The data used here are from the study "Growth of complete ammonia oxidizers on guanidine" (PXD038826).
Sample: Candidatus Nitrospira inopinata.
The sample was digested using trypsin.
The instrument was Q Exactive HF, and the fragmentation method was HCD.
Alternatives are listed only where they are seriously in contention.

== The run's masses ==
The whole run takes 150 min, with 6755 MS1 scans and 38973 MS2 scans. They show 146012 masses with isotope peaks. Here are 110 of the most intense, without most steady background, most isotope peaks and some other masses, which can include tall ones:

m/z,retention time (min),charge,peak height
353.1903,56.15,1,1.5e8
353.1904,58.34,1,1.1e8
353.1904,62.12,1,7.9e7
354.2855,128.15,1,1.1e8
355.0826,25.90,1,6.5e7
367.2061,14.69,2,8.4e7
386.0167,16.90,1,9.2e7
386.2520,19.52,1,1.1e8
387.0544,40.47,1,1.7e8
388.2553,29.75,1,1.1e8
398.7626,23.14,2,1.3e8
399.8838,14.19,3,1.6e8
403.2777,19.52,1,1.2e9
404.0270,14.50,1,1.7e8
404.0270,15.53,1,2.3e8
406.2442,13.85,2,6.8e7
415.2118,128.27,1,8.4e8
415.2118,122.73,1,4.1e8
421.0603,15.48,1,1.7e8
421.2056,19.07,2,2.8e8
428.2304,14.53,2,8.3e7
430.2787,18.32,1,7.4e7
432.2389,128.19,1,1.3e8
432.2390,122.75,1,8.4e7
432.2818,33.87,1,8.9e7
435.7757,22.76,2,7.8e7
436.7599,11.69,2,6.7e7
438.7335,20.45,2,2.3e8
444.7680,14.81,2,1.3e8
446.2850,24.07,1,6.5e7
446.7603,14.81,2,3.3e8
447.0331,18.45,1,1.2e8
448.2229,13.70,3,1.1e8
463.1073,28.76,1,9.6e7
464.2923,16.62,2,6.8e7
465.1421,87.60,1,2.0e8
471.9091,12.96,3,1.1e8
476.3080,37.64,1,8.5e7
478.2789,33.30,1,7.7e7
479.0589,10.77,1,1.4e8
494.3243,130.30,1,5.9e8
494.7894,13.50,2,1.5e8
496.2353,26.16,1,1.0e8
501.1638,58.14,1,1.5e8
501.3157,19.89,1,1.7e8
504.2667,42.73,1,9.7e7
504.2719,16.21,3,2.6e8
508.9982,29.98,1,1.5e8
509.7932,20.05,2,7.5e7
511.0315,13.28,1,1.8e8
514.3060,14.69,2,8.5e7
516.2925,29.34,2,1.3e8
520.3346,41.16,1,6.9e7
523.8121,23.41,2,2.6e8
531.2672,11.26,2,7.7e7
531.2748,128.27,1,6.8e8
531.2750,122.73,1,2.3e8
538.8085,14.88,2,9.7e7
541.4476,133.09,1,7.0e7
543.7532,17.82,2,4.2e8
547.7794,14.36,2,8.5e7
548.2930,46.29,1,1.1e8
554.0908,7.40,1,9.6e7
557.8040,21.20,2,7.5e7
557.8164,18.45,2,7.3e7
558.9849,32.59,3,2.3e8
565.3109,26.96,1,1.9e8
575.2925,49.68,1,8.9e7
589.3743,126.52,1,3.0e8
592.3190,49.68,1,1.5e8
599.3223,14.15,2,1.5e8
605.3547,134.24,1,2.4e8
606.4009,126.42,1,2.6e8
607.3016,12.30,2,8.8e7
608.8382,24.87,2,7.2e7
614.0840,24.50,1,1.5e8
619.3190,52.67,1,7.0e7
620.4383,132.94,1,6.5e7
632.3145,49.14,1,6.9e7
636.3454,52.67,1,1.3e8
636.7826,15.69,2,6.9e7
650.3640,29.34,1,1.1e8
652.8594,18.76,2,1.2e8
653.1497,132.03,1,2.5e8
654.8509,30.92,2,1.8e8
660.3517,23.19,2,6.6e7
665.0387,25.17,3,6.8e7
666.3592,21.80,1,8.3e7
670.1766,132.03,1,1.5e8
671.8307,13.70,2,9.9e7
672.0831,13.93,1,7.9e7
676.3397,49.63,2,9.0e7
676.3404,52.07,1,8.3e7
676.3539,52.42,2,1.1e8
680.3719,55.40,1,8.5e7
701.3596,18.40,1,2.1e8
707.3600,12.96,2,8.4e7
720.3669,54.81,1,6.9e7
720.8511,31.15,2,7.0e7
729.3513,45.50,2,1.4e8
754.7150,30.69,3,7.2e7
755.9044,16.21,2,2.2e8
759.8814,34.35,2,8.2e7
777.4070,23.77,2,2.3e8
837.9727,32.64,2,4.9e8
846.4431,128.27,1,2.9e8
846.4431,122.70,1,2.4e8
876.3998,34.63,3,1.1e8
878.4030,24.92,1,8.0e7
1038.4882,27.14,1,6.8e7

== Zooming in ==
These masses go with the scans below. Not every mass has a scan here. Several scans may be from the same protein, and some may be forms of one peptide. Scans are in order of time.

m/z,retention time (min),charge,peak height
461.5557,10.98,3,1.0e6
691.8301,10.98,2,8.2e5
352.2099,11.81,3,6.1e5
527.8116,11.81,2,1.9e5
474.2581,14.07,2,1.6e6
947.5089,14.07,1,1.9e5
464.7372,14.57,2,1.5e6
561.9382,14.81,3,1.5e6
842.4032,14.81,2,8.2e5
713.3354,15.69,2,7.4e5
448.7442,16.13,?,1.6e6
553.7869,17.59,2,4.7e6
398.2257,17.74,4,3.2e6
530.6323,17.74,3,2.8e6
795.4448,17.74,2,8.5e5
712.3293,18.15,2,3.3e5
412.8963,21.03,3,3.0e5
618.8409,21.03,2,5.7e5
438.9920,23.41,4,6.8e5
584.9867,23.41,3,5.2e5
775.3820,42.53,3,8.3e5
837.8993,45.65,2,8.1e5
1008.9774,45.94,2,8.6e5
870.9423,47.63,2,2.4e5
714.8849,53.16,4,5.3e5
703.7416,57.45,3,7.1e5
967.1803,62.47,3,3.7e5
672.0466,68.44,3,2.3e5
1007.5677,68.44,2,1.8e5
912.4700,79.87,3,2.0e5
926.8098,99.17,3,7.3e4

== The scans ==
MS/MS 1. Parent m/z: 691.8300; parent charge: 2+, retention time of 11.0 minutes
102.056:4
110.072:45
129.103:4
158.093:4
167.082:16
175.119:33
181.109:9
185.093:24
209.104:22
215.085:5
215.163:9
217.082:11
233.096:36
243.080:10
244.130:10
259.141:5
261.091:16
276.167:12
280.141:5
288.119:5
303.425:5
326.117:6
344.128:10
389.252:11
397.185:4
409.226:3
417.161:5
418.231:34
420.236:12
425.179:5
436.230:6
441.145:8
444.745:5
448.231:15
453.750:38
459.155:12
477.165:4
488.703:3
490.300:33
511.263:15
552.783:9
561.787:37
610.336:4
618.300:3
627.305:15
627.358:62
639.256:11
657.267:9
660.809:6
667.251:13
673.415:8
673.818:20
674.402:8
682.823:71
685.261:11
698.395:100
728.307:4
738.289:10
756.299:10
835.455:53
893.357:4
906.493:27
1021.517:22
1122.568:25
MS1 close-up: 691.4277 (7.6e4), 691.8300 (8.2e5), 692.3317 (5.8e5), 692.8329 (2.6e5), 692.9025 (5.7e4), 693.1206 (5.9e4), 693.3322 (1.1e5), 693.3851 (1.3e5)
Leading candidate: EMTDAHAHTLTR
Reliability: 99%
Other possibilities: none found
Source protein: Uncharacterized protein (NITINOP_1407, A0A0S4KTB7, Candidatus Nitrospira)
What each peak is:
m/z 175.119: y1
m/z 276.167: y2
m/z 389.252: y3
m/z 490.300: y4
m/z 627.358: y5
m/z 698.395: y6
m/z 835.455: y7
m/z 418.231: y7^2+
m/z 906.493: y8
m/z 453.750: y8^2+
m/z 1021.517: y9
m/z 511.263: y9^2+
m/z 1122.568: y10
m/z 561.787: y10^2+
m/z 627.305: y11^2+
m/z 261.091: b2
m/z 477.165: b4
m/z 685.261: b6
m/z 756.299: b7
m/z 893.357: b8
m/z 158.093: y1-NH3
m/z 259.141: y2-NH3
m/z 610.336: y5-NH3
m/z 409.226: y7-H2O^2+
m/z 444.745: y8-H2O^2+
m/z 552.783: y10-H2O^2+
m/z 618.300: y11-H2O^2+
m/z 243.080: b2-H2O
m/z 344.128: b3-H2O
m/z 459.155: b4-H2O
m/z 667.251: b6-H2O
m/z 738.289: b7-H2O
m/z 488.703: b9-H2O^2+
m/z 102.056: a1
m/z 233.096: a2
m/z 657.267: a6
m/z 728.307: a7
m/z 682.823: parent-H2O^2+
m/z 181.109: AH-CO internal
m/z 209.104: AH internal
m/z 217.082: TD internal
m/z 280.141: AHA internal
m/z 288.119: TDA internal
m/z 425.179: TDAH internal
m/z 110.072: immonium H

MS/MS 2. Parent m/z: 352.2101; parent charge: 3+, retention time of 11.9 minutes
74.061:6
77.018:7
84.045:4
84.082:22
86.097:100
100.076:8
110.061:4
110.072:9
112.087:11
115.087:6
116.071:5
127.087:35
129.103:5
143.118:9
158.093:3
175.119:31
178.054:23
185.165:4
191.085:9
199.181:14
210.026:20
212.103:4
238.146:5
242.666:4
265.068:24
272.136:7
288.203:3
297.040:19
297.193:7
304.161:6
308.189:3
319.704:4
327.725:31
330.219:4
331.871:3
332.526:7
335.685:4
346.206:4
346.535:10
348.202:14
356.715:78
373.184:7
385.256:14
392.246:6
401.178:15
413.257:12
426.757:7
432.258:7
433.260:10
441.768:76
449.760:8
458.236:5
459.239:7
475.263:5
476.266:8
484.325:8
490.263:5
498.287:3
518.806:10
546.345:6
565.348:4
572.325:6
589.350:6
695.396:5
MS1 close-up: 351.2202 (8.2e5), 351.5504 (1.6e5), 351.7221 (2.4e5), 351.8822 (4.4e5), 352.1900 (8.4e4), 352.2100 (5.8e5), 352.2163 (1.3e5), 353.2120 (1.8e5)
Leading candidate: RDELRPIR
Reliability: 99%
Other possibilities: none found
Source protein: Cytokinin riboside 5'-monophosphate phosphoribohydrolase (NITINOP_0860, A0A0S4KU13, Candidatus Nitrospira)
What each peak is:
m/z 175.119: y1
m/z 288.203: y2
m/z 385.256: y3
m/z 327.725: y5^2+
m/z 392.246: y6^2+
m/z 449.760: y7^2+
m/z 272.136: b2
m/z 401.178: b3
m/z 335.685: b5^2+
m/z 158.093: y1-NH3
m/z 373.184: a3
m/z 346.206: parent-H2O^3+
m/z 346.535: parent-NH3^3+
m/z 84.045: immonium E-H2O
m/z 86.097: immonium L/I
m/z 112.087: immonium R-NH3

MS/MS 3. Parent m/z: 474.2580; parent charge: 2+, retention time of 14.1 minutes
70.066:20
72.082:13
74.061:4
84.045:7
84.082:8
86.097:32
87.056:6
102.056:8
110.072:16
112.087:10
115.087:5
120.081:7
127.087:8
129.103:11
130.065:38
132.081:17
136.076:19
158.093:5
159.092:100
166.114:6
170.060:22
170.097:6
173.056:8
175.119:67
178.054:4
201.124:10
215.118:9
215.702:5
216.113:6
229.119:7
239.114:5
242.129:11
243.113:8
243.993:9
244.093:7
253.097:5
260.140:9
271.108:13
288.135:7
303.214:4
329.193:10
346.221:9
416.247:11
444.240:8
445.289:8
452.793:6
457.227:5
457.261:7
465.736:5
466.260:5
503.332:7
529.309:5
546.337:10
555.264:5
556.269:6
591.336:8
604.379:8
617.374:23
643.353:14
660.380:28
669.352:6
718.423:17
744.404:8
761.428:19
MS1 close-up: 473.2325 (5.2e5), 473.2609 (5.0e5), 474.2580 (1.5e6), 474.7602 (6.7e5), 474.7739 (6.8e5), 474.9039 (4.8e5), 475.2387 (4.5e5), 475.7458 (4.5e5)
Leading candidate: WTNTVK(carb)R
Reliability: 90%
Other possibilities: none found
Source protein: Uncharacterized protein (NITINOP_1407, A0A0S4KTB7, Candidatus Nitrospira)
What each peak is:
m/z 175.119: y1
m/z 346.221: y2
m/z 445.289: y3
m/z 546.337: y4
m/z 660.380: y5
m/z 761.428: y6
m/z 288.135: b2
m/z 158.093: y1-NH3
m/z 329.193: y2-NH3
m/z 529.309: y4-NH3
m/z 643.353: y5-NH3
m/z 744.404: y6-NH3
m/z 260.140: a2
m/z 72.082: immonium V
m/z 74.061: immonium T
m/z 87.056: immonium N
m/z 112.087: immonium R-NH3
m/z 159.092: immonium W

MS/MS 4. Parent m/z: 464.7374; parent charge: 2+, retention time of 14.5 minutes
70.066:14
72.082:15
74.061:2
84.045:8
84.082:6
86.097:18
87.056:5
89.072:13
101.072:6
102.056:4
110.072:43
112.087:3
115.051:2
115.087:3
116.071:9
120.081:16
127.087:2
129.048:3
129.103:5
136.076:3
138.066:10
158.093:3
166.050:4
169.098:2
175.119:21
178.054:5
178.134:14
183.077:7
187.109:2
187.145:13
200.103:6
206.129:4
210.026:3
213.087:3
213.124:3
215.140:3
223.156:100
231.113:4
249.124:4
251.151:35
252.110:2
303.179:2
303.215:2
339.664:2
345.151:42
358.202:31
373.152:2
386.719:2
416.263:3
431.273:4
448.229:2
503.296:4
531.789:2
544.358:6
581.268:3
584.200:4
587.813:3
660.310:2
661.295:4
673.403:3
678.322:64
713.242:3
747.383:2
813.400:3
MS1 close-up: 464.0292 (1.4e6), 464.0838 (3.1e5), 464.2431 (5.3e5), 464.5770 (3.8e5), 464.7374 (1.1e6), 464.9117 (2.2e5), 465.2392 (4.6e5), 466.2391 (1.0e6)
Leading candidate: HIPDGSFR
Reliability: 30%
Other possibilities: anything else (70%)
Source protein: Uncharacterized protein (NITINOP_1407, A0A0S4KTB7, Candidatus Nitrospira), if the peptide is right
What each peak is:
m/z 175.119: y1
m/z 581.268: y5
m/z 678.322: y6
m/z 339.664: y6^2+
m/z 251.151: b2
m/z 158.093: y1-NH3
m/z 448.229: y4-H2O
m/z 660.310: y6-H2O
m/z 661.295: y6-NH3
m/z 223.156: a2
m/z 213.087: PD internal
m/z 70.066: immonium P
m/z 86.097: immonium L/I
m/z 110.072: immonium H
m/z 112.087: immonium R-NH3
m/z 120.081: immonium F

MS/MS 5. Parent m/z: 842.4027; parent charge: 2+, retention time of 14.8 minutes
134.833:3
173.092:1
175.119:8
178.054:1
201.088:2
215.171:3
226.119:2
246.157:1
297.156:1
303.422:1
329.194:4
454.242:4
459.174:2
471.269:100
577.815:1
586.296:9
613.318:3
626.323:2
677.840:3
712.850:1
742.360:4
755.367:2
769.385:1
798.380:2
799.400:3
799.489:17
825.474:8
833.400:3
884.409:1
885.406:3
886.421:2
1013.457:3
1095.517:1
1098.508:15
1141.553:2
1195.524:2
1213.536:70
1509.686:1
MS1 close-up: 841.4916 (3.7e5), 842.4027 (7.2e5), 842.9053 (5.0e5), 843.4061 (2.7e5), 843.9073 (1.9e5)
Leading candidate: AEEELARSPDDPQAR
Reliability: 99%
Other possibilities: none found
Source protein: Cytokinin riboside 5'-monophosphate phosphoribohydrolase (NITINOP_0860, A0A0S4KU13, Candidatus Nitrospira)
What each peak is:
m/z 175.119: y1
m/z 246.157: y2
m/z 471.269: y4
m/z 586.296: y5
m/z 798.380: y7
m/z 885.406: y8
m/z 613.318: y11^2+
m/z 677.840: y12^2+
m/z 742.360: y13^2+
m/z 201.088: b2
m/z 459.174: b4
m/z 799.400: b7
m/z 886.421: b8
m/z 1098.508: b10
m/z 1213.536: b11
m/z 1509.686: b14
m/z 454.242: y4-NH3
m/z 1095.517: y10-NH3
m/z 1195.524: b11-H2O
m/z 173.092: a2
m/z 833.400: parent-H2O^2+
m/z 226.119: PQ internal
m/z 297.156: PQA internal

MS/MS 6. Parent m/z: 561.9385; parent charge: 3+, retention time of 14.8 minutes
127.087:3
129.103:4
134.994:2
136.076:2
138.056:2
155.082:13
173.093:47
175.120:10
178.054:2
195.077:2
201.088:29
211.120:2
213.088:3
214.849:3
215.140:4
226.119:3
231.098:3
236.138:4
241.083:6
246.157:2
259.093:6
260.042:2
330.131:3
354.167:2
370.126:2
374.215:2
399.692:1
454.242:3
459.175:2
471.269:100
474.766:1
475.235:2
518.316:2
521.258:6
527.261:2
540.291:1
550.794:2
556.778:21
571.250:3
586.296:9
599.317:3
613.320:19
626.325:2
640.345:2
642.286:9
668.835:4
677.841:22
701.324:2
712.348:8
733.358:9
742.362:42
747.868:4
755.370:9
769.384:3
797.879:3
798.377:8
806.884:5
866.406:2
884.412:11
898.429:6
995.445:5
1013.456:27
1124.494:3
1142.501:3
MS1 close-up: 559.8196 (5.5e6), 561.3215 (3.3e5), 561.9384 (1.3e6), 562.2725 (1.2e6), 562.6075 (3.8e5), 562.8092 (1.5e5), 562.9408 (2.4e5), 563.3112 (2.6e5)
The same neutral mass as scan 5, at another charge and at about the same time. Recurring here: that scan's y1, y2, y4, y5, y7, y11^2+, y12^2+ and y13^2+.
Leading candidate: AEEELARSPDDPQAR
Reliability: 99%
Other possibilities: none found
Source protein: Cytokinin riboside 5'-monophosphate phosphoribohydrolase (NITINOP_0860, A0A0S4KU13, Candidatus Nitrospira)
What each peak is:
m/z 175.120: y1
m/z 246.157: y2
m/z 374.215: y3
m/z 471.269: y4
m/z 236.138: y4^2+
m/z 586.296: y5
m/z 701.324: y6
m/z 798.377: y7
m/z 399.692: y7^2+
m/z 521.258: y9^2+
m/z 556.778: y10^2+
m/z 613.320: y11^2+
m/z 677.841: y12^2+
m/z 742.362: y13^2+
m/z 806.884: y14^2+
m/z 201.088: b2
m/z 330.131: b3
m/z 459.175: b4
m/z 454.242: y4-NH3
m/z 668.835: y12-H2O^2+
m/z 733.358: y13-H2O^2+
m/z 797.879: y14-H2O^2+
m/z 173.093: a2
m/z 213.088: PD internal
m/z 226.119: PQ internal
m/z 231.098: EE-CO internal
m/z 241.083: EE-H2O internal
m/z 259.093: EE internal

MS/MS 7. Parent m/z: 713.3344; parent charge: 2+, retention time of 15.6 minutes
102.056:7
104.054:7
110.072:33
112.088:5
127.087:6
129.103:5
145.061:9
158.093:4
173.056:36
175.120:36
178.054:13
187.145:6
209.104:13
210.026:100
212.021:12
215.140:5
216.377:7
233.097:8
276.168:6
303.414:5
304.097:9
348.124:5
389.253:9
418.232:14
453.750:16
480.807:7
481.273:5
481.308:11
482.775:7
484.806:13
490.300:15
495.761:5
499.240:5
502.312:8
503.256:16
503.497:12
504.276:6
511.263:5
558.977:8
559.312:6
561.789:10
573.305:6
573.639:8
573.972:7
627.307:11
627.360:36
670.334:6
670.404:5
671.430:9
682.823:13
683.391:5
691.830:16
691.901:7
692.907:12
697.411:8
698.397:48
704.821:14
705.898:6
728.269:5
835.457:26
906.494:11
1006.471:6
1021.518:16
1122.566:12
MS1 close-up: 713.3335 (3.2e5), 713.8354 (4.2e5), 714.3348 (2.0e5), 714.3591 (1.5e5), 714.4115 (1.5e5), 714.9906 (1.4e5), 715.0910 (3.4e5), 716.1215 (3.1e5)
Relative to scan 1, the neutral mass is about 43.01 Da heavier. Shared peaks include that scan's y7^2+, y8, y8^2+, y9, y9^2+, y10, y10^2+ and y11^2+. Shifted by that mass: scan 1's b2 to 304.097, b6 to 728.269.
Leading candidate: (carb)-EMTDAHAHTLTR
Reliability: 90%
Other possibilities: none found
Source protein: Uncharacterized protein (NITINOP_1407, A0A0S4KTB7, Candidatus Nitrospira)
What each peak is:
m/z 175.120: y1
m/z 276.168: y2
m/z 389.253: y3
m/z 490.300: y4
m/z 627.360: y5
m/z 698.397: y6
m/z 835.457: y7
m/z 418.232: y7^2+
m/z 906.494: y8
m/z 453.750: y8^2+
m/z 1021.518: y9
m/z 511.263: y9^2+
m/z 1122.566: y10
m/z 561.789: y10^2+
m/z 627.307: y11^2+
m/z 173.056: b1
m/z 304.097: b2
m/z 728.269: b6
m/z 158.093: y1-NH3
m/z 145.061: a1
m/z 704.821: parent-NH3^2+
m/z 187.145: TL-CO internal
m/z 209.104: AH internal
m/z 215.140: TL internal
m/z 233.097: MT internal
m/z 348.124: MTD internal
m/z 102.056: immonium E
m/z 104.054: immonium M
m/z 110.072: immonium H
m/z 112.088: immonium R-NH3

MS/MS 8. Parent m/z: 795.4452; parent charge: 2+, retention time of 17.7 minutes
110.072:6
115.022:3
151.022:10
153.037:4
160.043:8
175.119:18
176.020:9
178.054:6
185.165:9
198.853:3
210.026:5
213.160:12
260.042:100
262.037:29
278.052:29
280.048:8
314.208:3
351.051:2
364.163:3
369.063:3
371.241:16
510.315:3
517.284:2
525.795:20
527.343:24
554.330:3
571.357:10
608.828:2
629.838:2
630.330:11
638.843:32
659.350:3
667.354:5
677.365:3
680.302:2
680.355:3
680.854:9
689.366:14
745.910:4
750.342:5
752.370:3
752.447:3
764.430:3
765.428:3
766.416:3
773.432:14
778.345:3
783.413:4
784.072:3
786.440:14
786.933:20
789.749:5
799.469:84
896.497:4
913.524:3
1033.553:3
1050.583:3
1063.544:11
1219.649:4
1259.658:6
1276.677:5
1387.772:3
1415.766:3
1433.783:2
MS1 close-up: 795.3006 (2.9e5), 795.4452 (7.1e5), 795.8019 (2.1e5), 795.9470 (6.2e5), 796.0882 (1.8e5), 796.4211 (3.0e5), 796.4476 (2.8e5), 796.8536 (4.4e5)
Leading candidate: VITPEHLTGDRPVR
Reliability: 99%
Other possibilities: none found
Source protein: Uncharacterized protein (NITINOP_1089, A0A0S4KRW8, Candidatus Nitrospira)
What each peak is:
m/z 175.119: y1
m/z 371.241: y3
m/z 527.343: y4
m/z 913.524: y8
m/z 1050.583: y9
m/z 525.795: y9^2+
m/z 1276.677: y11
m/z 638.843: y11^2+
m/z 689.366: y12^2+
m/z 745.910: y13^2+
m/z 213.160: b2
m/z 314.208: b3
m/z 677.365: b6
m/z 1063.544: b10
m/z 1219.649: b11
m/z 1415.766: b13
m/z 510.315: y4-NH3
m/z 783.413: y7-NH3
m/z 896.497: y8-NH3
m/z 1033.553: y9-NH3
m/z 517.284: y9-NH3^2+
m/z 1259.658: y11-NH3
m/z 629.838: y11-H2O^2+
m/z 630.330: y11-NH3^2+
m/z 680.355: y12-H2O^2+
m/z 680.854: y12-NH3^2+
m/z 659.350: b6-H2O
m/z 185.165: a2
m/z 1387.772: a13
m/z 786.440: parent-H2O^2+
m/z 786.933: parent-NH3^2+
m/z 364.163: PEH internal
m/z 110.072: immonium H

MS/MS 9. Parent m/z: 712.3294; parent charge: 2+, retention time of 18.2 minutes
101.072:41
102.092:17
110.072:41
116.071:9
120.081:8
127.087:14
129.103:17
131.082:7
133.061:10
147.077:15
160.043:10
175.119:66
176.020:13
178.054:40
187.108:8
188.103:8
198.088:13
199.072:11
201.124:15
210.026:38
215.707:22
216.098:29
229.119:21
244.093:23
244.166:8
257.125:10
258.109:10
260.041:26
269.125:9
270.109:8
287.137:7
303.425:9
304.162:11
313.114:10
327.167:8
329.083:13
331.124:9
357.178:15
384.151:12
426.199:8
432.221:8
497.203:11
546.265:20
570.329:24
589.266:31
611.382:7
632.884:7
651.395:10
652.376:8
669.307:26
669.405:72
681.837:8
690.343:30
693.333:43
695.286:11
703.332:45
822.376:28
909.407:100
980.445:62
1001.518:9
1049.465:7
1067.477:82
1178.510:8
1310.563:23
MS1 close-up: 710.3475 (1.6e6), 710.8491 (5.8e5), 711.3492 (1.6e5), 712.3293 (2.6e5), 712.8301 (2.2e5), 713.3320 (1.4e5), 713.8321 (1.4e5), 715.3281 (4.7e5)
Leading candidate: IDQSASEFNQER
Reliability: 99%
Other possibilities: none found
Source protein: Putative Outer membrane efflux protein (NITINOP_0013, A0A0S4KP98, Candidatus Nitrospira)
What each peak is:
m/z 175.119: y1
m/z 304.162: y2
m/z 432.221: y3
m/z 546.265: y4
m/z 693.333: y5
m/z 822.376: y6
m/z 909.407: y7
m/z 980.445: y8
m/z 1067.477: y9
m/z 1310.563: y11
m/z 229.119: b2
m/z 357.178: b3
m/z 287.137: y2-NH3
m/z 1049.465: y9-H2O
m/z 1178.510: y10-NH3
m/z 589.266: y10-H2O^2+
m/z 426.199: b4-H2O
m/z 201.124: a2
m/z 188.103: QS-CO internal
m/z 198.088: QS-H2O internal
m/z 216.098: QS internal
m/z 244.093: DQ internal
m/z 258.109: QE internal
m/z 313.114: DQS-H2O internal
m/z 331.124: DQS internal
m/z 101.072: immonium Q
m/z 120.081: immonium F

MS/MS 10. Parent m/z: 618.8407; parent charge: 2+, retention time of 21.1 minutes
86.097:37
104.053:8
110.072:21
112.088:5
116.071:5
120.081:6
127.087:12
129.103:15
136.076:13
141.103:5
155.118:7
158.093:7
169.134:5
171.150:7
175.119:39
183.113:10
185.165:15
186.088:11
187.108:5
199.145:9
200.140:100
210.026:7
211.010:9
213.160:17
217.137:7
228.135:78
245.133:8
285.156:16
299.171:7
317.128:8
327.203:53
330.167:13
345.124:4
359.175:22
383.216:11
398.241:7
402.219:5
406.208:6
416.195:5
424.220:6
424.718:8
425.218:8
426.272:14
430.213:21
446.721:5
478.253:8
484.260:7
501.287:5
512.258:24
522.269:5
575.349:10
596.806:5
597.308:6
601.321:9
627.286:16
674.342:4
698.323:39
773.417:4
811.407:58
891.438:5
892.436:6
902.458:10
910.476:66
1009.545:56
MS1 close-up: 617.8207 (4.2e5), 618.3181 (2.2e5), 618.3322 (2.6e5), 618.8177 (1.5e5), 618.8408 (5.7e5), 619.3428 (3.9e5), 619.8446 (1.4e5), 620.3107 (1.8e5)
Leading candidate: NIVVIADEAHR
Reliability: 99%
Other possibilities: none found
Source protein: Type I restriction enzyme endonuclease subunit (NITINOP_2859, A0A0S4KTY4, Candidatus Nitrospira)
What each peak is:
m/z 175.119: y1
m/z 383.216: y3
m/z 512.258: y4
m/z 627.286: y5
m/z 698.323: y6
m/z 811.407: y7
m/z 406.208: y7^2+
m/z 910.476: y8
m/z 1009.545: y9
m/z 228.135: b2
m/z 327.203: b3
m/z 426.272: b4
m/z 158.093: y1-NH3
m/z 200.140: a2
m/z 171.150: VV-CO internal
m/z 185.165: IV-CO internal
m/z 199.145: VV internal
m/z 213.160: IV internal
m/z 86.097: immonium L/I
m/z 110.072: immonium H
m/z 112.088: immonium R-NH3

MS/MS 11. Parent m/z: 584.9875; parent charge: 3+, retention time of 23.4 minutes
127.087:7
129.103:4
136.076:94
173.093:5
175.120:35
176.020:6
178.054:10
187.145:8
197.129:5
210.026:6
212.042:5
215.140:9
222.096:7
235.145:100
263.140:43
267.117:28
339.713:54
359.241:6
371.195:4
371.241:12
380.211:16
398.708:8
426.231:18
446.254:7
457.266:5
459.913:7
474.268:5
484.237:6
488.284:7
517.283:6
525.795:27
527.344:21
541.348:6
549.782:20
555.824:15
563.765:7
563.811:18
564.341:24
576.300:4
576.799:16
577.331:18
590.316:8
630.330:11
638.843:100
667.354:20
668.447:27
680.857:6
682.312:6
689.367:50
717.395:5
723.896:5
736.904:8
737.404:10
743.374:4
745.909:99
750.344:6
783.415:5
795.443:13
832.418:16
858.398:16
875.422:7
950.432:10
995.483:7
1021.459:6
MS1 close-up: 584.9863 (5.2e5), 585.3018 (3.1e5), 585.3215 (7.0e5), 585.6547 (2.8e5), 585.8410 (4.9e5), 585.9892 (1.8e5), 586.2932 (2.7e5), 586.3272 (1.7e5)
Relative to scan 8, this peptide measures about 163.06 Da heavier. The peaks in common include that scan's y1, y3, y4, y9^2+, y11^2+, y12^2+ and y13^2+.
Leading candidate: YVITPEHLTGDRPVR
Reliability: 99%
Other possibilities: none found
Source protein: Uncharacterized protein (NITINOP_1089, A0A0S4KRW8, Candidatus Nitrospira)
What each peak is:
m/z 175.120: y1
m/z 371.241: y3
m/z 527.344: y4
m/z 457.266: y8^2+
m/z 525.795: y9^2+
m/z 590.316: y10^2+
m/z 638.843: y11^2+
m/z 689.367: y12^2+
m/z 459.913: y12^3+
m/z 745.909: y13^2+
m/z 795.443: y14^2+
m/z 263.140: b2
m/z 783.415: y7-NH3
m/z 517.283: y9-NH3^2+
m/z 630.330: y11-NH3^2+
m/z 680.857: y12-NH3^2+
m/z 736.904: y13-H2O^2+
m/z 235.145: a2
m/z 187.145: IT-CO internal
m/z 197.129: PV internal
m/z 215.140: IT internal
m/z 136.076: immonium Y
m/z 737.404: y13-H2O^2+ isotope

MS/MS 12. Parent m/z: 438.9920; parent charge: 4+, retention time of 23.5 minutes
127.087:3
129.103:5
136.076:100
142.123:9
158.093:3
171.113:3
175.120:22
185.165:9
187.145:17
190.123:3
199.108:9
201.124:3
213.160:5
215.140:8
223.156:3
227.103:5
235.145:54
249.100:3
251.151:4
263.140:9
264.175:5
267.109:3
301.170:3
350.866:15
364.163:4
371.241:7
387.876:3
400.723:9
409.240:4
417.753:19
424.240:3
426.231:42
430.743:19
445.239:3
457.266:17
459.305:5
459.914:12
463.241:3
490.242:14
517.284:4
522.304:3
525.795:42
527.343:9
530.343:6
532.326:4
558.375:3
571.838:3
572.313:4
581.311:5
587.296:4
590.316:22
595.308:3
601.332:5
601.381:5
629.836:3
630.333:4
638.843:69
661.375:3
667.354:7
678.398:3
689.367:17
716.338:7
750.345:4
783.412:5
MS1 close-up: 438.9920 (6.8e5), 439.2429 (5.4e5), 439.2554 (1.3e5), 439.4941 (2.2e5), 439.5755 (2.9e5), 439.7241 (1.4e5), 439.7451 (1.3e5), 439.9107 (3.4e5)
The same neutral mass as scan 11, at another charge and at about the same time. Shared peaks include that scan's y3, y4, y8^2+, y9^2+, y10^2+, y11^2+, y12^2+ and y12^3+.
Leading candidate: YVITPEHLTGDRPVR
Reliability: 99%
Other possibilities: none found
Source protein: Uncharacterized protein (NITINOP_1089, A0A0S4KRW8, Candidatus Nitrospira)
What each peak is:
m/z 175.120: y1
m/z 371.241: y3
m/z 527.343: y4
m/z 264.175: y4^2+
m/z 400.723: y7^2+
m/z 457.266: y8^2+
m/z 525.795: y9^2+
m/z 350.866: y9^3+
m/z 590.316: y10^2+
m/z 638.843: y11^2+
m/z 426.231: y11^3+
m/z 689.367: y12^2+
m/z 459.914: y12^3+
m/z 263.140: b2
m/z 158.093: y1-NH3
m/z 783.412: y7-NH3
m/z 517.284: y9-NH3^2+
m/z 581.311: y10-H2O^2+
m/z 629.836: y11-H2O^2+
m/z 630.333: y11-NH3^2+
m/z 235.145: a2
m/z 171.113: TP-CO internal
m/z 185.165: VI-CO internal
m/z 187.145: IT-CO internal
m/z 199.108: TP internal
m/z 213.160: VI internal
m/z 215.140: IT internal
m/z 223.156: HL-CO internal
m/z 227.103: PE internal
m/z 249.100: EH-H2O internal
m/z 251.151: HL internal
m/z 267.109: EH internal
m/z 364.163: PEH internal
m/z 136.076: immonium Y

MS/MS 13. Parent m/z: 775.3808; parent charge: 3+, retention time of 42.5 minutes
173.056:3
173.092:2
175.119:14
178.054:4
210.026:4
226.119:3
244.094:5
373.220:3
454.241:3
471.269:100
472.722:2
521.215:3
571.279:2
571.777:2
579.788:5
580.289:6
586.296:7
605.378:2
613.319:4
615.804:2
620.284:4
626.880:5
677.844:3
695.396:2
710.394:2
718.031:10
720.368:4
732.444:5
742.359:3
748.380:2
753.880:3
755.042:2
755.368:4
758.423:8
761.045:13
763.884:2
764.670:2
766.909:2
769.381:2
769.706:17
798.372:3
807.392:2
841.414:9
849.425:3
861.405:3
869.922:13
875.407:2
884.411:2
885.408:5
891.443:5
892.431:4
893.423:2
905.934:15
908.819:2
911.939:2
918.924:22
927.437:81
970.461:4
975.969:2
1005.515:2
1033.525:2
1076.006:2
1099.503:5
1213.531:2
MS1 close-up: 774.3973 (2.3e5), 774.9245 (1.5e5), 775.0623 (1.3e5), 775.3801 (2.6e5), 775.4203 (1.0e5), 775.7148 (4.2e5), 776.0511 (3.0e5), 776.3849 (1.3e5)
Relative to scan 6, this peptide measures about 640.33 Da heavier. Recurring here: that scan's y1, y4, y5, y7, y11^2+, y12^2+ and y13^2+. Moved by the same mass: that scan's b2 to 841.414 (b7 here), b3 to 970.461 (b8 here), b4 to 1099.503 (b9 here).
Leading candidate: (carb)-EALQRAEEELARSPDDPQAR
Reliability: 85%
Other possibilities: anything else (15%)
Source protein: Cytokinin riboside 5'-monophosphate phosphoribohydrolase (NITINOP_0860, A0A0S4KU13, Candidatus Nitrospira)
What each peak is:
m/z 175.119: y1
m/z 471.269: y4
m/z 586.296: y5
m/z 798.372: y7
m/z 885.408: y8
m/z 613.319: y11^2+
m/z 677.844: y12^2+
m/z 742.359: y13^2+
m/z 718.031: y19^3+
m/z 173.056: b1
m/z 244.094: b2
m/z 841.414: b7
m/z 970.461: b8
m/z 1099.503: b9
m/z 720.368: b12^2+
m/z 763.884: b13^2+
m/z 869.922: b15^2+
m/z 927.437: b16^2+
m/z 975.969: b17^2+
m/z 454.241: y4-NH3
m/z 911.939: y16-NH3^2+
m/z 755.368: b13-NH3^2+
m/z 861.405: b15-NH3^2+
m/z 918.924: b16-NH3^2+
m/z 769.381: parent-H2O^3+
m/z 769.706: parent-NH3^3+
m/z 226.119: PQ internal

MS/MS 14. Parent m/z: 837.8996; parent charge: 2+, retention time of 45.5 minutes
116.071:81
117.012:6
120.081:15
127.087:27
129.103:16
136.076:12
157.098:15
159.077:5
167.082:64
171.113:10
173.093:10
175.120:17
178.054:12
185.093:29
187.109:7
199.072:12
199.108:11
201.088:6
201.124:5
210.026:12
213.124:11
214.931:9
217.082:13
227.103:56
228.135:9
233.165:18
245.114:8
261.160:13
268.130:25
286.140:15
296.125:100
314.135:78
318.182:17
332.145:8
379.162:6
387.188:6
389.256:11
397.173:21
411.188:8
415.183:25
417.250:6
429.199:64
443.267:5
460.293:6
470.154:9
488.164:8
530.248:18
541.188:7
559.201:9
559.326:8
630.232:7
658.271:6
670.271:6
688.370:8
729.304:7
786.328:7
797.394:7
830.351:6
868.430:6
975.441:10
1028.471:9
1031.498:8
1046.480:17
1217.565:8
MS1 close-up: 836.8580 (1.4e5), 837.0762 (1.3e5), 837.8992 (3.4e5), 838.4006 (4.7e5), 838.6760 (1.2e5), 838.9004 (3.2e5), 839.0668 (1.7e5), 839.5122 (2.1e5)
Leading candidate: FIGVAAEGDDAVTPSEP
Reliability: 99%
Other possibilities: none found
Source protein: Uncharacterized protein (NITINOP_1089, A0A0S4KRW8, Candidatus Nitrospira)
What each peak is:
m/z 116.071: y1
m/z 245.114: y2
m/z 332.145: y3
m/z 429.199: y4
m/z 530.248: y5
m/z 261.160: b2
m/z 318.182: b3
m/z 417.250: b4
m/z 559.326: b6
m/z 688.370: b7
m/z 975.441: b10
m/z 1046.480: b11
m/z 227.103: y2-H2O
m/z 314.135: y3-H2O
m/z 411.188: y4-H2O
m/z 1028.471: b11-H2O
m/z 233.165: a2
m/z 389.256: a4
m/z 129.103: GV-CO internal
m/z 157.098: GV internal
m/z 167.082: PS-H2O internal
m/z 171.113: IG internal
m/z 173.093: AE-CO internal
m/z 185.093: PS internal
m/z 199.072: SE-H2O internal
m/z 199.108: TP internal
m/z 201.088: AE internal
m/z 201.124: VT internal
m/z 217.082: SE internal
m/z 228.135: GVA internal
m/z 286.140: DAV internal
m/z 387.188: DAVT internal
m/z 415.183: TPSE internal
m/z 120.081: immonium F

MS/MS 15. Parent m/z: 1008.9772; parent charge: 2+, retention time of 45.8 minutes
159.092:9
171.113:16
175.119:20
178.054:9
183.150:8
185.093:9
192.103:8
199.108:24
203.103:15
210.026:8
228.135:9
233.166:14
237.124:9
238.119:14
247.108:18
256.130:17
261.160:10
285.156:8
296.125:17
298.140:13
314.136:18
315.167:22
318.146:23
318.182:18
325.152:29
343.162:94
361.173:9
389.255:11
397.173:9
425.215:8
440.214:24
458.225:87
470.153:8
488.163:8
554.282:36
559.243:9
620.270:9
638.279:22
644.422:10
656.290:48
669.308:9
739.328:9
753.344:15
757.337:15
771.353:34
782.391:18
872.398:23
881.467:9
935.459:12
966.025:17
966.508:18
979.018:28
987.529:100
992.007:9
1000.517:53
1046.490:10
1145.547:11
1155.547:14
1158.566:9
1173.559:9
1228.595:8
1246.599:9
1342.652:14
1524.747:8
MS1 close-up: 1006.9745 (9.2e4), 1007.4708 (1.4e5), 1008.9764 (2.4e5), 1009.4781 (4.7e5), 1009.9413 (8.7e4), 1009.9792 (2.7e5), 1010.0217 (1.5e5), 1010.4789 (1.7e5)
Relative to scan 14, the neutral mass is about 342.16 Da heavier. Recurring here: that scan's b2, b3 and b11. Shifted by that mass: that scan's y1 to 458.225 (y5 here), y4 to 771.353 (y8 here), y5 to 872.398 (y9 here).
Leading candidate: FIGVAAEGDDAVTPSEPTGSP
Reliability: 90%
Other possibilities: none found
Source protein: Uncharacterized protein (NITINOP_1089, A0A0S4KRW8, Candidatus Nitrospira)
What each peak is:
m/z 203.103: y2
m/z 361.173: y4
m/z 458.225: y5
m/z 771.353: y8
m/z 872.398: y9
m/z 261.160: b2
m/z 318.182: b3
m/z 1046.490: b11
m/z 1145.547: b12
m/z 1246.599: b13
m/z 185.093: y2-H2O
m/z 343.162: y4-H2O
m/z 440.214: y5-H2O
m/z 656.290: y7-H2O
m/z 753.344: y8-H2O
m/z 1228.595: b13-H2O
m/z 233.166: a2
m/z 228.135: GVA internal
m/z 238.119: PTG-H2O internal
m/z 256.130: PTG internal
m/z 296.125: PSE-H2O internal
m/z 314.136: PSE internal

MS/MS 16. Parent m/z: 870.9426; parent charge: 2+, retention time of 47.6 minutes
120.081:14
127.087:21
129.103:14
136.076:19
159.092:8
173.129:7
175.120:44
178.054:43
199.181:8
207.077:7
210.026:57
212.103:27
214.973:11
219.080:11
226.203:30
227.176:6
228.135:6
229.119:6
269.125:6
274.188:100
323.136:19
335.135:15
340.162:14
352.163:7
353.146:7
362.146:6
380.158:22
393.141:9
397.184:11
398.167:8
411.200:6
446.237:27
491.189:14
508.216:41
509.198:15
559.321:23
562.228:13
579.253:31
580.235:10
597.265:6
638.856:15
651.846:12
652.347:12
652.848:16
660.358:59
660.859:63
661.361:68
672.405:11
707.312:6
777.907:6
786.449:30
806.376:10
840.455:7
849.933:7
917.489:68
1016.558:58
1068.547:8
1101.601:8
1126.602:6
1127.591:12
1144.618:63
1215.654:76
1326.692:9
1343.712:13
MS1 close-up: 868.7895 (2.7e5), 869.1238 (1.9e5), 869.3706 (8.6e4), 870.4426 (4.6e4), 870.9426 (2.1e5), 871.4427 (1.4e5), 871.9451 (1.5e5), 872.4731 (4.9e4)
Leading candidate: EGPNQAQVMNIIGDVR
Reliability: 99%
Other possibilities: none found
Source protein: Ribose-phosphate pyrophosphokinase (prsA, A0A0S4KSE2, Candidatus Nitrospira)
What each peak is:
m/z 175.120: y1
m/z 274.188: y2
m/z 446.237: y4
m/z 559.321: y5
m/z 672.405: y6
m/z 786.449: y7
m/z 917.489: y8
m/z 1016.558: y9
m/z 1144.618: y10
m/z 1215.654: y11
m/z 1343.712: y12
m/z 777.907: y14^2+
m/z 398.167: b4
m/z 597.265: b6
m/z 1126.602: y10-H2O
m/z 1127.591: y10-NH3
m/z 1326.692: y12-NH3
m/z 380.158: b4-H2O
m/z 508.216: b5-H2O
m/z 509.198: b5-NH3
m/z 579.253: b6-H2O
m/z 580.235: b6-NH3
m/z 707.312: b7-H2O
m/z 806.376: b8-H2O
m/z 199.181: II-CO internal
m/z 212.103: PN internal
m/z 227.176: II internal
m/z 228.135: QV internal
m/z 269.125: GPN internal
m/z 340.162: PNQ internal
m/z 397.184: GPNQ internal
m/z 411.200: PNQA internal

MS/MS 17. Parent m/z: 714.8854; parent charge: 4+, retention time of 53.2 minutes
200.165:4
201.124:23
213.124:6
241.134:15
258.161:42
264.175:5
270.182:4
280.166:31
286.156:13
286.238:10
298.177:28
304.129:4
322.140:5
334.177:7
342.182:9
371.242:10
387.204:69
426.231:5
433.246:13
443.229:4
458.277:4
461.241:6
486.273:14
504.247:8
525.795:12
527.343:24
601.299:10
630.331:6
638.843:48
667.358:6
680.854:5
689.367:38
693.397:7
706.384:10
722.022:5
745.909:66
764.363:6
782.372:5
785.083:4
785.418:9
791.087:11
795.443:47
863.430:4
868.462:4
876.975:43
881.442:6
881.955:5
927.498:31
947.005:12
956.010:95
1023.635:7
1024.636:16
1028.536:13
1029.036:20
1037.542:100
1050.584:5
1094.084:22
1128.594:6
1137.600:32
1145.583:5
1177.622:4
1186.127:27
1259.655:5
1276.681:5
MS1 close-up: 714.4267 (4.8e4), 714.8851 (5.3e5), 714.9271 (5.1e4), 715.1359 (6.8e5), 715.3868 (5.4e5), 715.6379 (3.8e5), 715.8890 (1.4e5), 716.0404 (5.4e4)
Against scan 11, this peptide measures about 1103.57 Da heavier. Shared peaks include that scan's y3, y4, y9^2+, y11^2+, y12^2+, y13^2+ and y14^2+.
Leading candidate: SIWVPSIYGTYVITPEHLTGDRPVR
Reliability: 99%
Other possibilities: none found
Source protein: Uncharacterized protein (NITINOP_1089, A0A0S4KRW8, Candidatus Nitrospira)
What each peak is:
m/z 371.242: y3
m/z 527.343: y4
m/z 264.175: y4^2+
m/z 1050.584: y9
m/z 525.795: y9^2+
m/z 1276.681: y11
m/z 638.843: y11^2+
m/z 426.231: y11^3+
m/z 689.367: y12^2+
m/z 745.909: y13^2+
m/z 795.443: y14^2+
m/z 876.975: y15^2+
m/z 927.498: y16^2+
m/z 956.010: y17^2+
m/z 1037.542: y18^2+
m/z 1094.084: y19^2+
m/z 1137.600: y20^2+
m/z 1186.127: y21^2+
m/z 791.087: y21^3+
m/z 201.124: b2
m/z 387.204: b3
m/z 486.273: b4
m/z 1029.036: b18^2+
m/z 1259.655: y11-NH3
m/z 630.331: y11-NH3^2+
m/z 680.854: y12-NH3^2+
m/z 868.462: y15-NH3^2+
m/z 947.005: y17-H2O^2+
m/z 1028.536: y18-H2O^2+
m/z 1128.594: y20-H2O^2+
m/z 1177.622: y21-NH3^2+
m/z 458.277: a4
m/z 258.161: WV-CO internal
m/z 280.166: PSI-H2O internal
m/z 286.156: WV internal
m/z 298.177: PSI internal
m/z 304.129: YGT-H2O internal
m/z 322.140: YGT internal
m/z 334.177: IYG internal
m/z 461.241: PSIY internal

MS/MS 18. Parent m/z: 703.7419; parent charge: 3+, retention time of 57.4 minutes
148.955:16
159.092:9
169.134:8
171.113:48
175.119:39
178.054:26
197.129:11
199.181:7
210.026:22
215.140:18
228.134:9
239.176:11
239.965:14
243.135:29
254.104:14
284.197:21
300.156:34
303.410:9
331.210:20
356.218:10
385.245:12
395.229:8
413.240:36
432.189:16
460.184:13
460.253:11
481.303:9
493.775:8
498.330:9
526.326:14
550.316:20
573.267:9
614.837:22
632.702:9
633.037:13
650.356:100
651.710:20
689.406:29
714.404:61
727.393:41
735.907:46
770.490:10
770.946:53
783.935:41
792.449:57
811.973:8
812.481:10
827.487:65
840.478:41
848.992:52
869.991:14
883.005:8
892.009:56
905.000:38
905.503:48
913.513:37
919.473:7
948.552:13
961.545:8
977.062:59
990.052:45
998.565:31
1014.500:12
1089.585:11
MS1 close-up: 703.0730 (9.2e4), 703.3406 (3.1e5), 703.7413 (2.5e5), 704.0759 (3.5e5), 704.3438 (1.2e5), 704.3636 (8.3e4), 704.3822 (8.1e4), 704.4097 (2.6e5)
Leading candidate: IGLELLK(carb)AELIQREEGVR
Reliability: 90%
Other possibilities: none found
Source protein: Cytokinin riboside 5'-monophosphate phosphoribohydrolase (NITINOP_0860, A0A0S4KU13, Candidatus Nitrospira)
What each peak is:
m/z 175.119: y1
m/z 331.210: y3
m/z 460.253: y4
m/z 493.775: y8^2+
m/z 550.316: y9^2+
m/z 614.837: y10^2+
m/z 650.356: y11^2+
m/z 735.907: y12^2+
m/z 792.449: y13^2+
m/z 848.992: y14^2+
m/z 913.513: y15^2+
m/z 998.565: y17^2+
m/z 171.113: b2
m/z 284.197: b3
m/z 413.240: b4
m/z 526.326: b5
m/z 727.393: y6-H2O
m/z 783.935: y13-NH3^2+
m/z 840.478: y14-NH3^2+
m/z 905.000: y15-NH3^2+
m/z 961.545: y16-NH3^2+
m/z 990.052: y17-NH3^2+
m/z 395.229: b4-H2O
m/z 385.245: a4
m/z 498.330: a5
m/z 215.140: LE-CO internal
m/z 243.135: LE internal
m/z 300.156: GLE internal
m/z 356.218: LEL internal
m/z 905.503: y15-NH3^2+ isotope

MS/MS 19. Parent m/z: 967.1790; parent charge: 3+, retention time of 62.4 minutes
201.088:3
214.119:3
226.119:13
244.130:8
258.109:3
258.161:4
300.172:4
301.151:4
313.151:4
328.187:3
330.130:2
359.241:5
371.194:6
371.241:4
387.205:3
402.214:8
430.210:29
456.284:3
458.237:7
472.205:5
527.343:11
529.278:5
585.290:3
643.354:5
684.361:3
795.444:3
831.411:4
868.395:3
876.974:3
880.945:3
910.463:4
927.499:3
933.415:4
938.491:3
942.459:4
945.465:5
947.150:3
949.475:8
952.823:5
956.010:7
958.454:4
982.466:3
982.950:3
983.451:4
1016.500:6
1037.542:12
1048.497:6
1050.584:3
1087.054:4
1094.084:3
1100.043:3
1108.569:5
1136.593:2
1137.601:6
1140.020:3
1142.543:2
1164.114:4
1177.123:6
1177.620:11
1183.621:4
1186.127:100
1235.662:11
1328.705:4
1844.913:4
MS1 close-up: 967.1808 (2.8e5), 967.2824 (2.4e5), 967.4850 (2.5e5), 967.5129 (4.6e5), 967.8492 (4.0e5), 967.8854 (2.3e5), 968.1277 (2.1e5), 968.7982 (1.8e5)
Compared with scan 17, this peptide measures about 43.00 Da heavier. Recurring here: that scan's y14^2+, y15^2+, y16^2+, y17^2+, y18^2+, y19^2+, y20^2+ and y21^2+. Shifted by that mass: that scan's b2 to 244.130, b3 to 430.210, b4 to 529.278.
Leading candidate: (carb)-SIWVPSIYGTYVITPEHLTGDRPVR
Reliability: 85%
Other possibilities: anything else (15%)
Source protein: Uncharacterized protein (NITINOP_1089, A0A0S4KRW8, Candidatus Nitrospira)
What each peak is:
m/z 371.241: y3
m/z 527.343: y4
m/z 1050.584: y9
m/z 795.444: y14^2+
m/z 876.974: y15^2+
m/z 927.499: y16^2+
m/z 956.010: y17^2+
m/z 1037.542: y18^2+
m/z 1094.084: y19^2+
m/z 1137.601: y20^2+
m/z 1186.127: y21^2+
m/z 1235.662: y22^2+
m/z 1328.705: y23^2+
m/z 244.130: b2
m/z 430.210: b3
m/z 529.278: b4
m/z 1177.123: y21-H2O^2+
m/z 1177.620: y21-NH3^2+
m/z 226.119: b2-H2O
m/z 402.214: a3
m/z 300.172: IW internal

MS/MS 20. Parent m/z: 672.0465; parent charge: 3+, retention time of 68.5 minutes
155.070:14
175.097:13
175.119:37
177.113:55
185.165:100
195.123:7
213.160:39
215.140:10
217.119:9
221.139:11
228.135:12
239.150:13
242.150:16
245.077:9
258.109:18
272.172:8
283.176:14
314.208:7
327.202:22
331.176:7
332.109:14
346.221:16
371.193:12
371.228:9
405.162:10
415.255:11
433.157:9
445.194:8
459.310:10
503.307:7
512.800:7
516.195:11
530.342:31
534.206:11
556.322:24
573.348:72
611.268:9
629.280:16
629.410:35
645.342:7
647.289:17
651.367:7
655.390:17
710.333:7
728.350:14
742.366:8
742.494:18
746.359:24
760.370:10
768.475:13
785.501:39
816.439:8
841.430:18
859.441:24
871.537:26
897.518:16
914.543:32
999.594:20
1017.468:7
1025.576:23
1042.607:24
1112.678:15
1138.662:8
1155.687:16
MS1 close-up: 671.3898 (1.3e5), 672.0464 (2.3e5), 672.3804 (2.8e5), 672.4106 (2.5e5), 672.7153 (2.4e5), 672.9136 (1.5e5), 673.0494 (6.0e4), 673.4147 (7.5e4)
Leading candidate: VITTSDEILQELVNLK(carb)R
Reliability: 90%
Other possibilities: none found
Source protein: Flagellar hook protein FlgE (NITINOP_2135, A0A0S4KRN0, Candidatus Nitrospira)
What each peak is:
m/z 175.119: y1
m/z 346.221: y2
m/z 573.348: y4
m/z 785.501: y6
m/z 914.543: y7
m/z 1042.607: y8
m/z 1155.687: y9
m/z 213.160: b2
m/z 314.208: b3
m/z 415.255: b4
m/z 746.359: b7
m/z 859.441: b8
m/z 556.322: y4-NH3
m/z 655.390: y5-NH3
m/z 768.475: y6-NH3
m/z 897.518: y7-NH3
m/z 1025.576: y8-NH3
m/z 512.800: y8-H2O^2+
m/z 1138.662: y9-NH3
m/z 728.350: b7-H2O
m/z 841.430: b8-H2O
m/z 185.165: a2
m/z 215.140: IT internal
m/z 228.135: NL internal
m/z 242.150: LQ internal
m/z 245.077: DE internal
m/z 258.109: QE internal
m/z 327.202: LVN internal
m/z 332.109: SDE internal
m/z 371.193: LQE internal
m/z 405.162: TTSD internal
m/z 433.157: TSDE internal
m/z 445.194: SDEI internal

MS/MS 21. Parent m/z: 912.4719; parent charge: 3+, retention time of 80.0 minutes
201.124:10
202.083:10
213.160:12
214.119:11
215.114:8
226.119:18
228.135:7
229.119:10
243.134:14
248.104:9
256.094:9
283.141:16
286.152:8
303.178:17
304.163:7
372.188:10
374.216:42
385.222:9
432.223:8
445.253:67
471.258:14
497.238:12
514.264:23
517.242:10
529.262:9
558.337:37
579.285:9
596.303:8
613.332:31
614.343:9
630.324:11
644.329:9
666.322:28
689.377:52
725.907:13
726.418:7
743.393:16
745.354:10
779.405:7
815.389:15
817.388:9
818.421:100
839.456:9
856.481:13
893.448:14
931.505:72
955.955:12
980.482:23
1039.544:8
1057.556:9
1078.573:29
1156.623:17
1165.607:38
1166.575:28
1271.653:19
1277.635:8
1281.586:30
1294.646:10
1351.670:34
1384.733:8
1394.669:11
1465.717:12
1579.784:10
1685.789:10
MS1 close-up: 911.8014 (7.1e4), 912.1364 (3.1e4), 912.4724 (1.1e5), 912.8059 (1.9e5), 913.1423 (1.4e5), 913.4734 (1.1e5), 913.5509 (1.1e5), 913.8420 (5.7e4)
Leading candidate: VLSNSLELSNVDLGESFIEMIAAQR
Reliability: 99%
Other possibilities: none found
Source protein: Flagellar hook protein FlgE (NITINOP_2135, A0A0S4KRN0, Candidatus Nitrospira)
What each peak is:
m/z 303.178: y2
m/z 374.216: y3
m/z 445.253: y4
m/z 558.337: y5
m/z 689.377: y6
m/z 818.421: y7
m/z 931.505: y8
m/z 1078.573: y9
m/z 1165.607: y10
m/z 1294.646: y11
m/z 1351.670: y12
m/z 1579.784: y14
m/z 213.160: b2
m/z 743.393: b7
m/z 856.481: b8
m/z 1057.556: b10
m/z 1156.623: b11
m/z 1271.653: b12
m/z 1384.733: b13
m/z 286.152: y2-NH3
m/z 839.456: b8-NH3
m/z 1039.544: b10-H2O
m/z 201.124: LS internal
m/z 202.083: SN internal
m/z 214.119: NV internal
m/z 229.119: DL internal
m/z 243.134: LE internal

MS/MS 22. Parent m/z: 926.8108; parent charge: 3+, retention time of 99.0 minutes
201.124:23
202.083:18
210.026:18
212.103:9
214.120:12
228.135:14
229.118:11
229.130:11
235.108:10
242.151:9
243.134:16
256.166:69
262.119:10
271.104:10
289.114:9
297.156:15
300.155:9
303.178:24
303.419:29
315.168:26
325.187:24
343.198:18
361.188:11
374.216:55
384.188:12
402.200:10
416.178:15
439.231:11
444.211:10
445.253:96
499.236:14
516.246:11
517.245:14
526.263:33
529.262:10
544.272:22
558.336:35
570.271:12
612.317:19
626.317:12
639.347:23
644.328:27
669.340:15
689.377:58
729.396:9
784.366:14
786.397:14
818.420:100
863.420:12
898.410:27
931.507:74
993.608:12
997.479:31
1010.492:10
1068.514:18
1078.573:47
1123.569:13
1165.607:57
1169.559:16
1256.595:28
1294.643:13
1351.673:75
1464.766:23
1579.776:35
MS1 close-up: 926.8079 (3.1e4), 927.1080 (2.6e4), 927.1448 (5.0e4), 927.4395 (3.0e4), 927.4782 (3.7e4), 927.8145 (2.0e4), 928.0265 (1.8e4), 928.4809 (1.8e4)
Relative to scan 21, this peptide measures about 43.02 Da heavier. Shared peaks include scan 21's y6, y7, y8, y9, y10, y11, y12 and y14. Moved by the same mass: scan 21's b7 to 786.397.
Leading candidate: (carb)-VLSNSLELSNVDLGESFIEMIAAQR
Reliability: 85%
Other possibilities: anything else (15%)
Source protein: Flagellar hook protein FlgE (NITINOP_2135, A0A0S4KRN0, Candidatus Nitrospira)
What each peak is:
m/z 303.178: y2
m/z 374.216: y3
m/z 445.253: y4
m/z 558.336: y5
m/z 689.377: y6
m/z 818.420: y7
m/z 931.507: y8
m/z 1078.573: y9
m/z 1165.607: y10
m/z 1294.643: y11
m/z 1351.673: y12
m/z 1464.766: y13
m/z 1579.776: y14
m/z 256.166: b2
m/z 343.198: b3
m/z 544.272: b5
m/z 786.397: b7
m/z 325.187: b3-H2O
m/z 439.231: b4-H2O
m/z 526.263: b5-H2O
m/z 639.347: b6-H2O
m/z 201.124: LS internal
m/z 202.083: SN internal
m/z 214.120: NV internal
m/z 229.118: DL internal
m/z 235.108: SF internal
m/z 243.134: LE internal
m/z 271.104: SNS-H2O internal
m/z 289.114: SNS internal
m/z 297.156: LSN-H2O internal
m/z 300.155: LGE internal
m/z 315.168: LSN internal
m/z 402.200: LSNS internal
m/z 416.178: SNVD internal
m/z 444.211: NSLE internal

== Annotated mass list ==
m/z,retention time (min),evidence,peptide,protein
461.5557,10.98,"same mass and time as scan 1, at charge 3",EMTDAHAHTLTR,Uncharacterized protein (A0A0S4KTB7)
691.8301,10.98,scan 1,EMTDAHAHTLTR,Uncharacterized protein (A0A0S4KTB7)
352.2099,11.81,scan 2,RDELRPIR,Cytokinin riboside 5'-monophosphate phosphoribohydrolase (A0A0S4KU13)
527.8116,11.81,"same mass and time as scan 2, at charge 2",RDELRPIR,Cytokinin riboside 5'-monophosphate phosphoribohydrolase (A0A0S4KU13)
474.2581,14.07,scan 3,WTNTVK(carb)R,Uncharacterized protein (A0A0S4KTB7)
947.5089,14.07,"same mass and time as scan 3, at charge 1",WTNTVK(carb)R,Uncharacterized protein (A0A0S4KTB7)
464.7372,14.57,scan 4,HIPDGSFR (only a guess),"Uncharacterized protein (A0A0S4KTB7), if the peptide is right"
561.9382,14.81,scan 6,AEEELARSPDDPQAR,Cytokinin riboside 5'-monophosphate phosphoribohydrolase (A0A0S4KU13)
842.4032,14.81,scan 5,AEEELARSPDDPQAR,Cytokinin riboside 5'-monophosphate phosphoribohydrolase (A0A0S4KU13)
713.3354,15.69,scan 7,(carb)-EMTDAHAHTLTR,Uncharacterized protein (A0A0S4KTB7)
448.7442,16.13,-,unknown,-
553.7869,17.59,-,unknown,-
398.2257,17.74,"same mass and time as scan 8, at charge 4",VITPEHLTGDRPVR,Uncharacterized protein (A0A0S4KRW8)
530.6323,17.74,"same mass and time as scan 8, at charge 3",VITPEHLTGDRPVR,Uncharacterized protein (A0A0S4KRW8)
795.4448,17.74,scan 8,VITPEHLTGDRPVR,Uncharacterized protein (A0A0S4KRW8)
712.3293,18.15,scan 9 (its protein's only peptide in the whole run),IDQSASEFNQER,Putative Outer membrane efflux protein (A0A0S4KP98) (rests on one peptide)
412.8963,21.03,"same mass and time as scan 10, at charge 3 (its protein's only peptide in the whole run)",NIVVIADEAHR,Type I restriction enzyme endonuclease subunit (A0A0S4KTY4) (rests on one peptide)
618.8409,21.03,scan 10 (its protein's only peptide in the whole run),NIVVIADEAHR,Type I restriction enzyme endonuclease subunit (A0A0S4KTY4) (rests on one peptide)
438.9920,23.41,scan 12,YVITPEHLTGDRPVR,Uncharacterized protein (A0A0S4KRW8)
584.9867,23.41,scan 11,YVITPEHLTGDRPVR,Uncharacterized protein (A0A0S4KRW8)
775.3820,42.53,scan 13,(carb)-EALQRAEEELARSPDDPQAR,Cytokinin riboside 5'-monophosphate phosphoribohydrolase (A0A0S4KU13)
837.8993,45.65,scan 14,FIGVAAEGDDAVTPSEP,Uncharacterized protein (A0A0S4KRW8)
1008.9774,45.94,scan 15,FIGVAAEGDDAVTPSEPTGSP,Uncharacterized protein (A0A0S4KRW8)
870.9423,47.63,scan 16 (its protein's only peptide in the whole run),EGPNQAQVMNIIGDVR,prsA (rests on one peptide)
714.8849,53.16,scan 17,SIWVPSIYGTYVITPEHLTGDRPVR,Uncharacterized protein (A0A0S4KRW8)
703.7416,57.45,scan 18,IGLELLK(carb)AELIQREEGVR,Cytokinin riboside 5'-monophosphate phosphoribohydrolase (A0A0S4KU13)
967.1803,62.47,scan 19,(carb)-SIWVPSIYGTYVITPEHLTGDRPVR,Uncharacterized protein (A0A0S4KRW8)
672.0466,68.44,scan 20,VITTSDEILQELVNLK(carb)R,Flagellar hook protein FlgE (A0A0S4KRN0)
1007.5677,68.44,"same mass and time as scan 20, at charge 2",VITTSDEILQELVNLK(carb)R,Flagellar hook protein FlgE (A0A0S4KRN0)
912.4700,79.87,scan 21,VLSNSLELSNVDLGESFIEMIAAQR,Flagellar hook protein FlgE (A0A0S4KRN0)
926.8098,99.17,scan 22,(carb)-VLSNSLELSNVDLGESFIEMIAAQR,Flagellar hook protein FlgE (A0A0S4KRN0)

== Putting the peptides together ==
- Scans 1, 3 and 7: 2 peptides of Uncharacterized protein (NITINOP_1407, A0A0S4KTB7, Candidatus Nitrospira). These scans cover residues 100-111 and 209-215 of its 570 residues. Scan 4 may belong here too.
- Scans 2, 5, 6, 13 and 18: 4 peptides of Cytokinin riboside 5'-monophosphate phosphoribohydrolase (NITINOP_0860, A0A0S4KU13, Candidatus Nitrospira). These scans cover residues 32-57 and 76-95 of its 283 residues.
- Scans 8, 11, 12, 14, 15, 17 and 19: 5 peptides of Uncharacterized protein (NITINOP_1089, A0A0S4KRW8, Candidatus Nitrospira). These scans cover residues 83-128 of its 130 residues.
- Scans 20, 21 and 22: 2 peptides of Flagellar hook protein FlgE (NITINOP_2135, A0A0S4KRN0, Candidatus Nitrospira). These scans cover residues 530-554 and 562-578 of its 578 residues.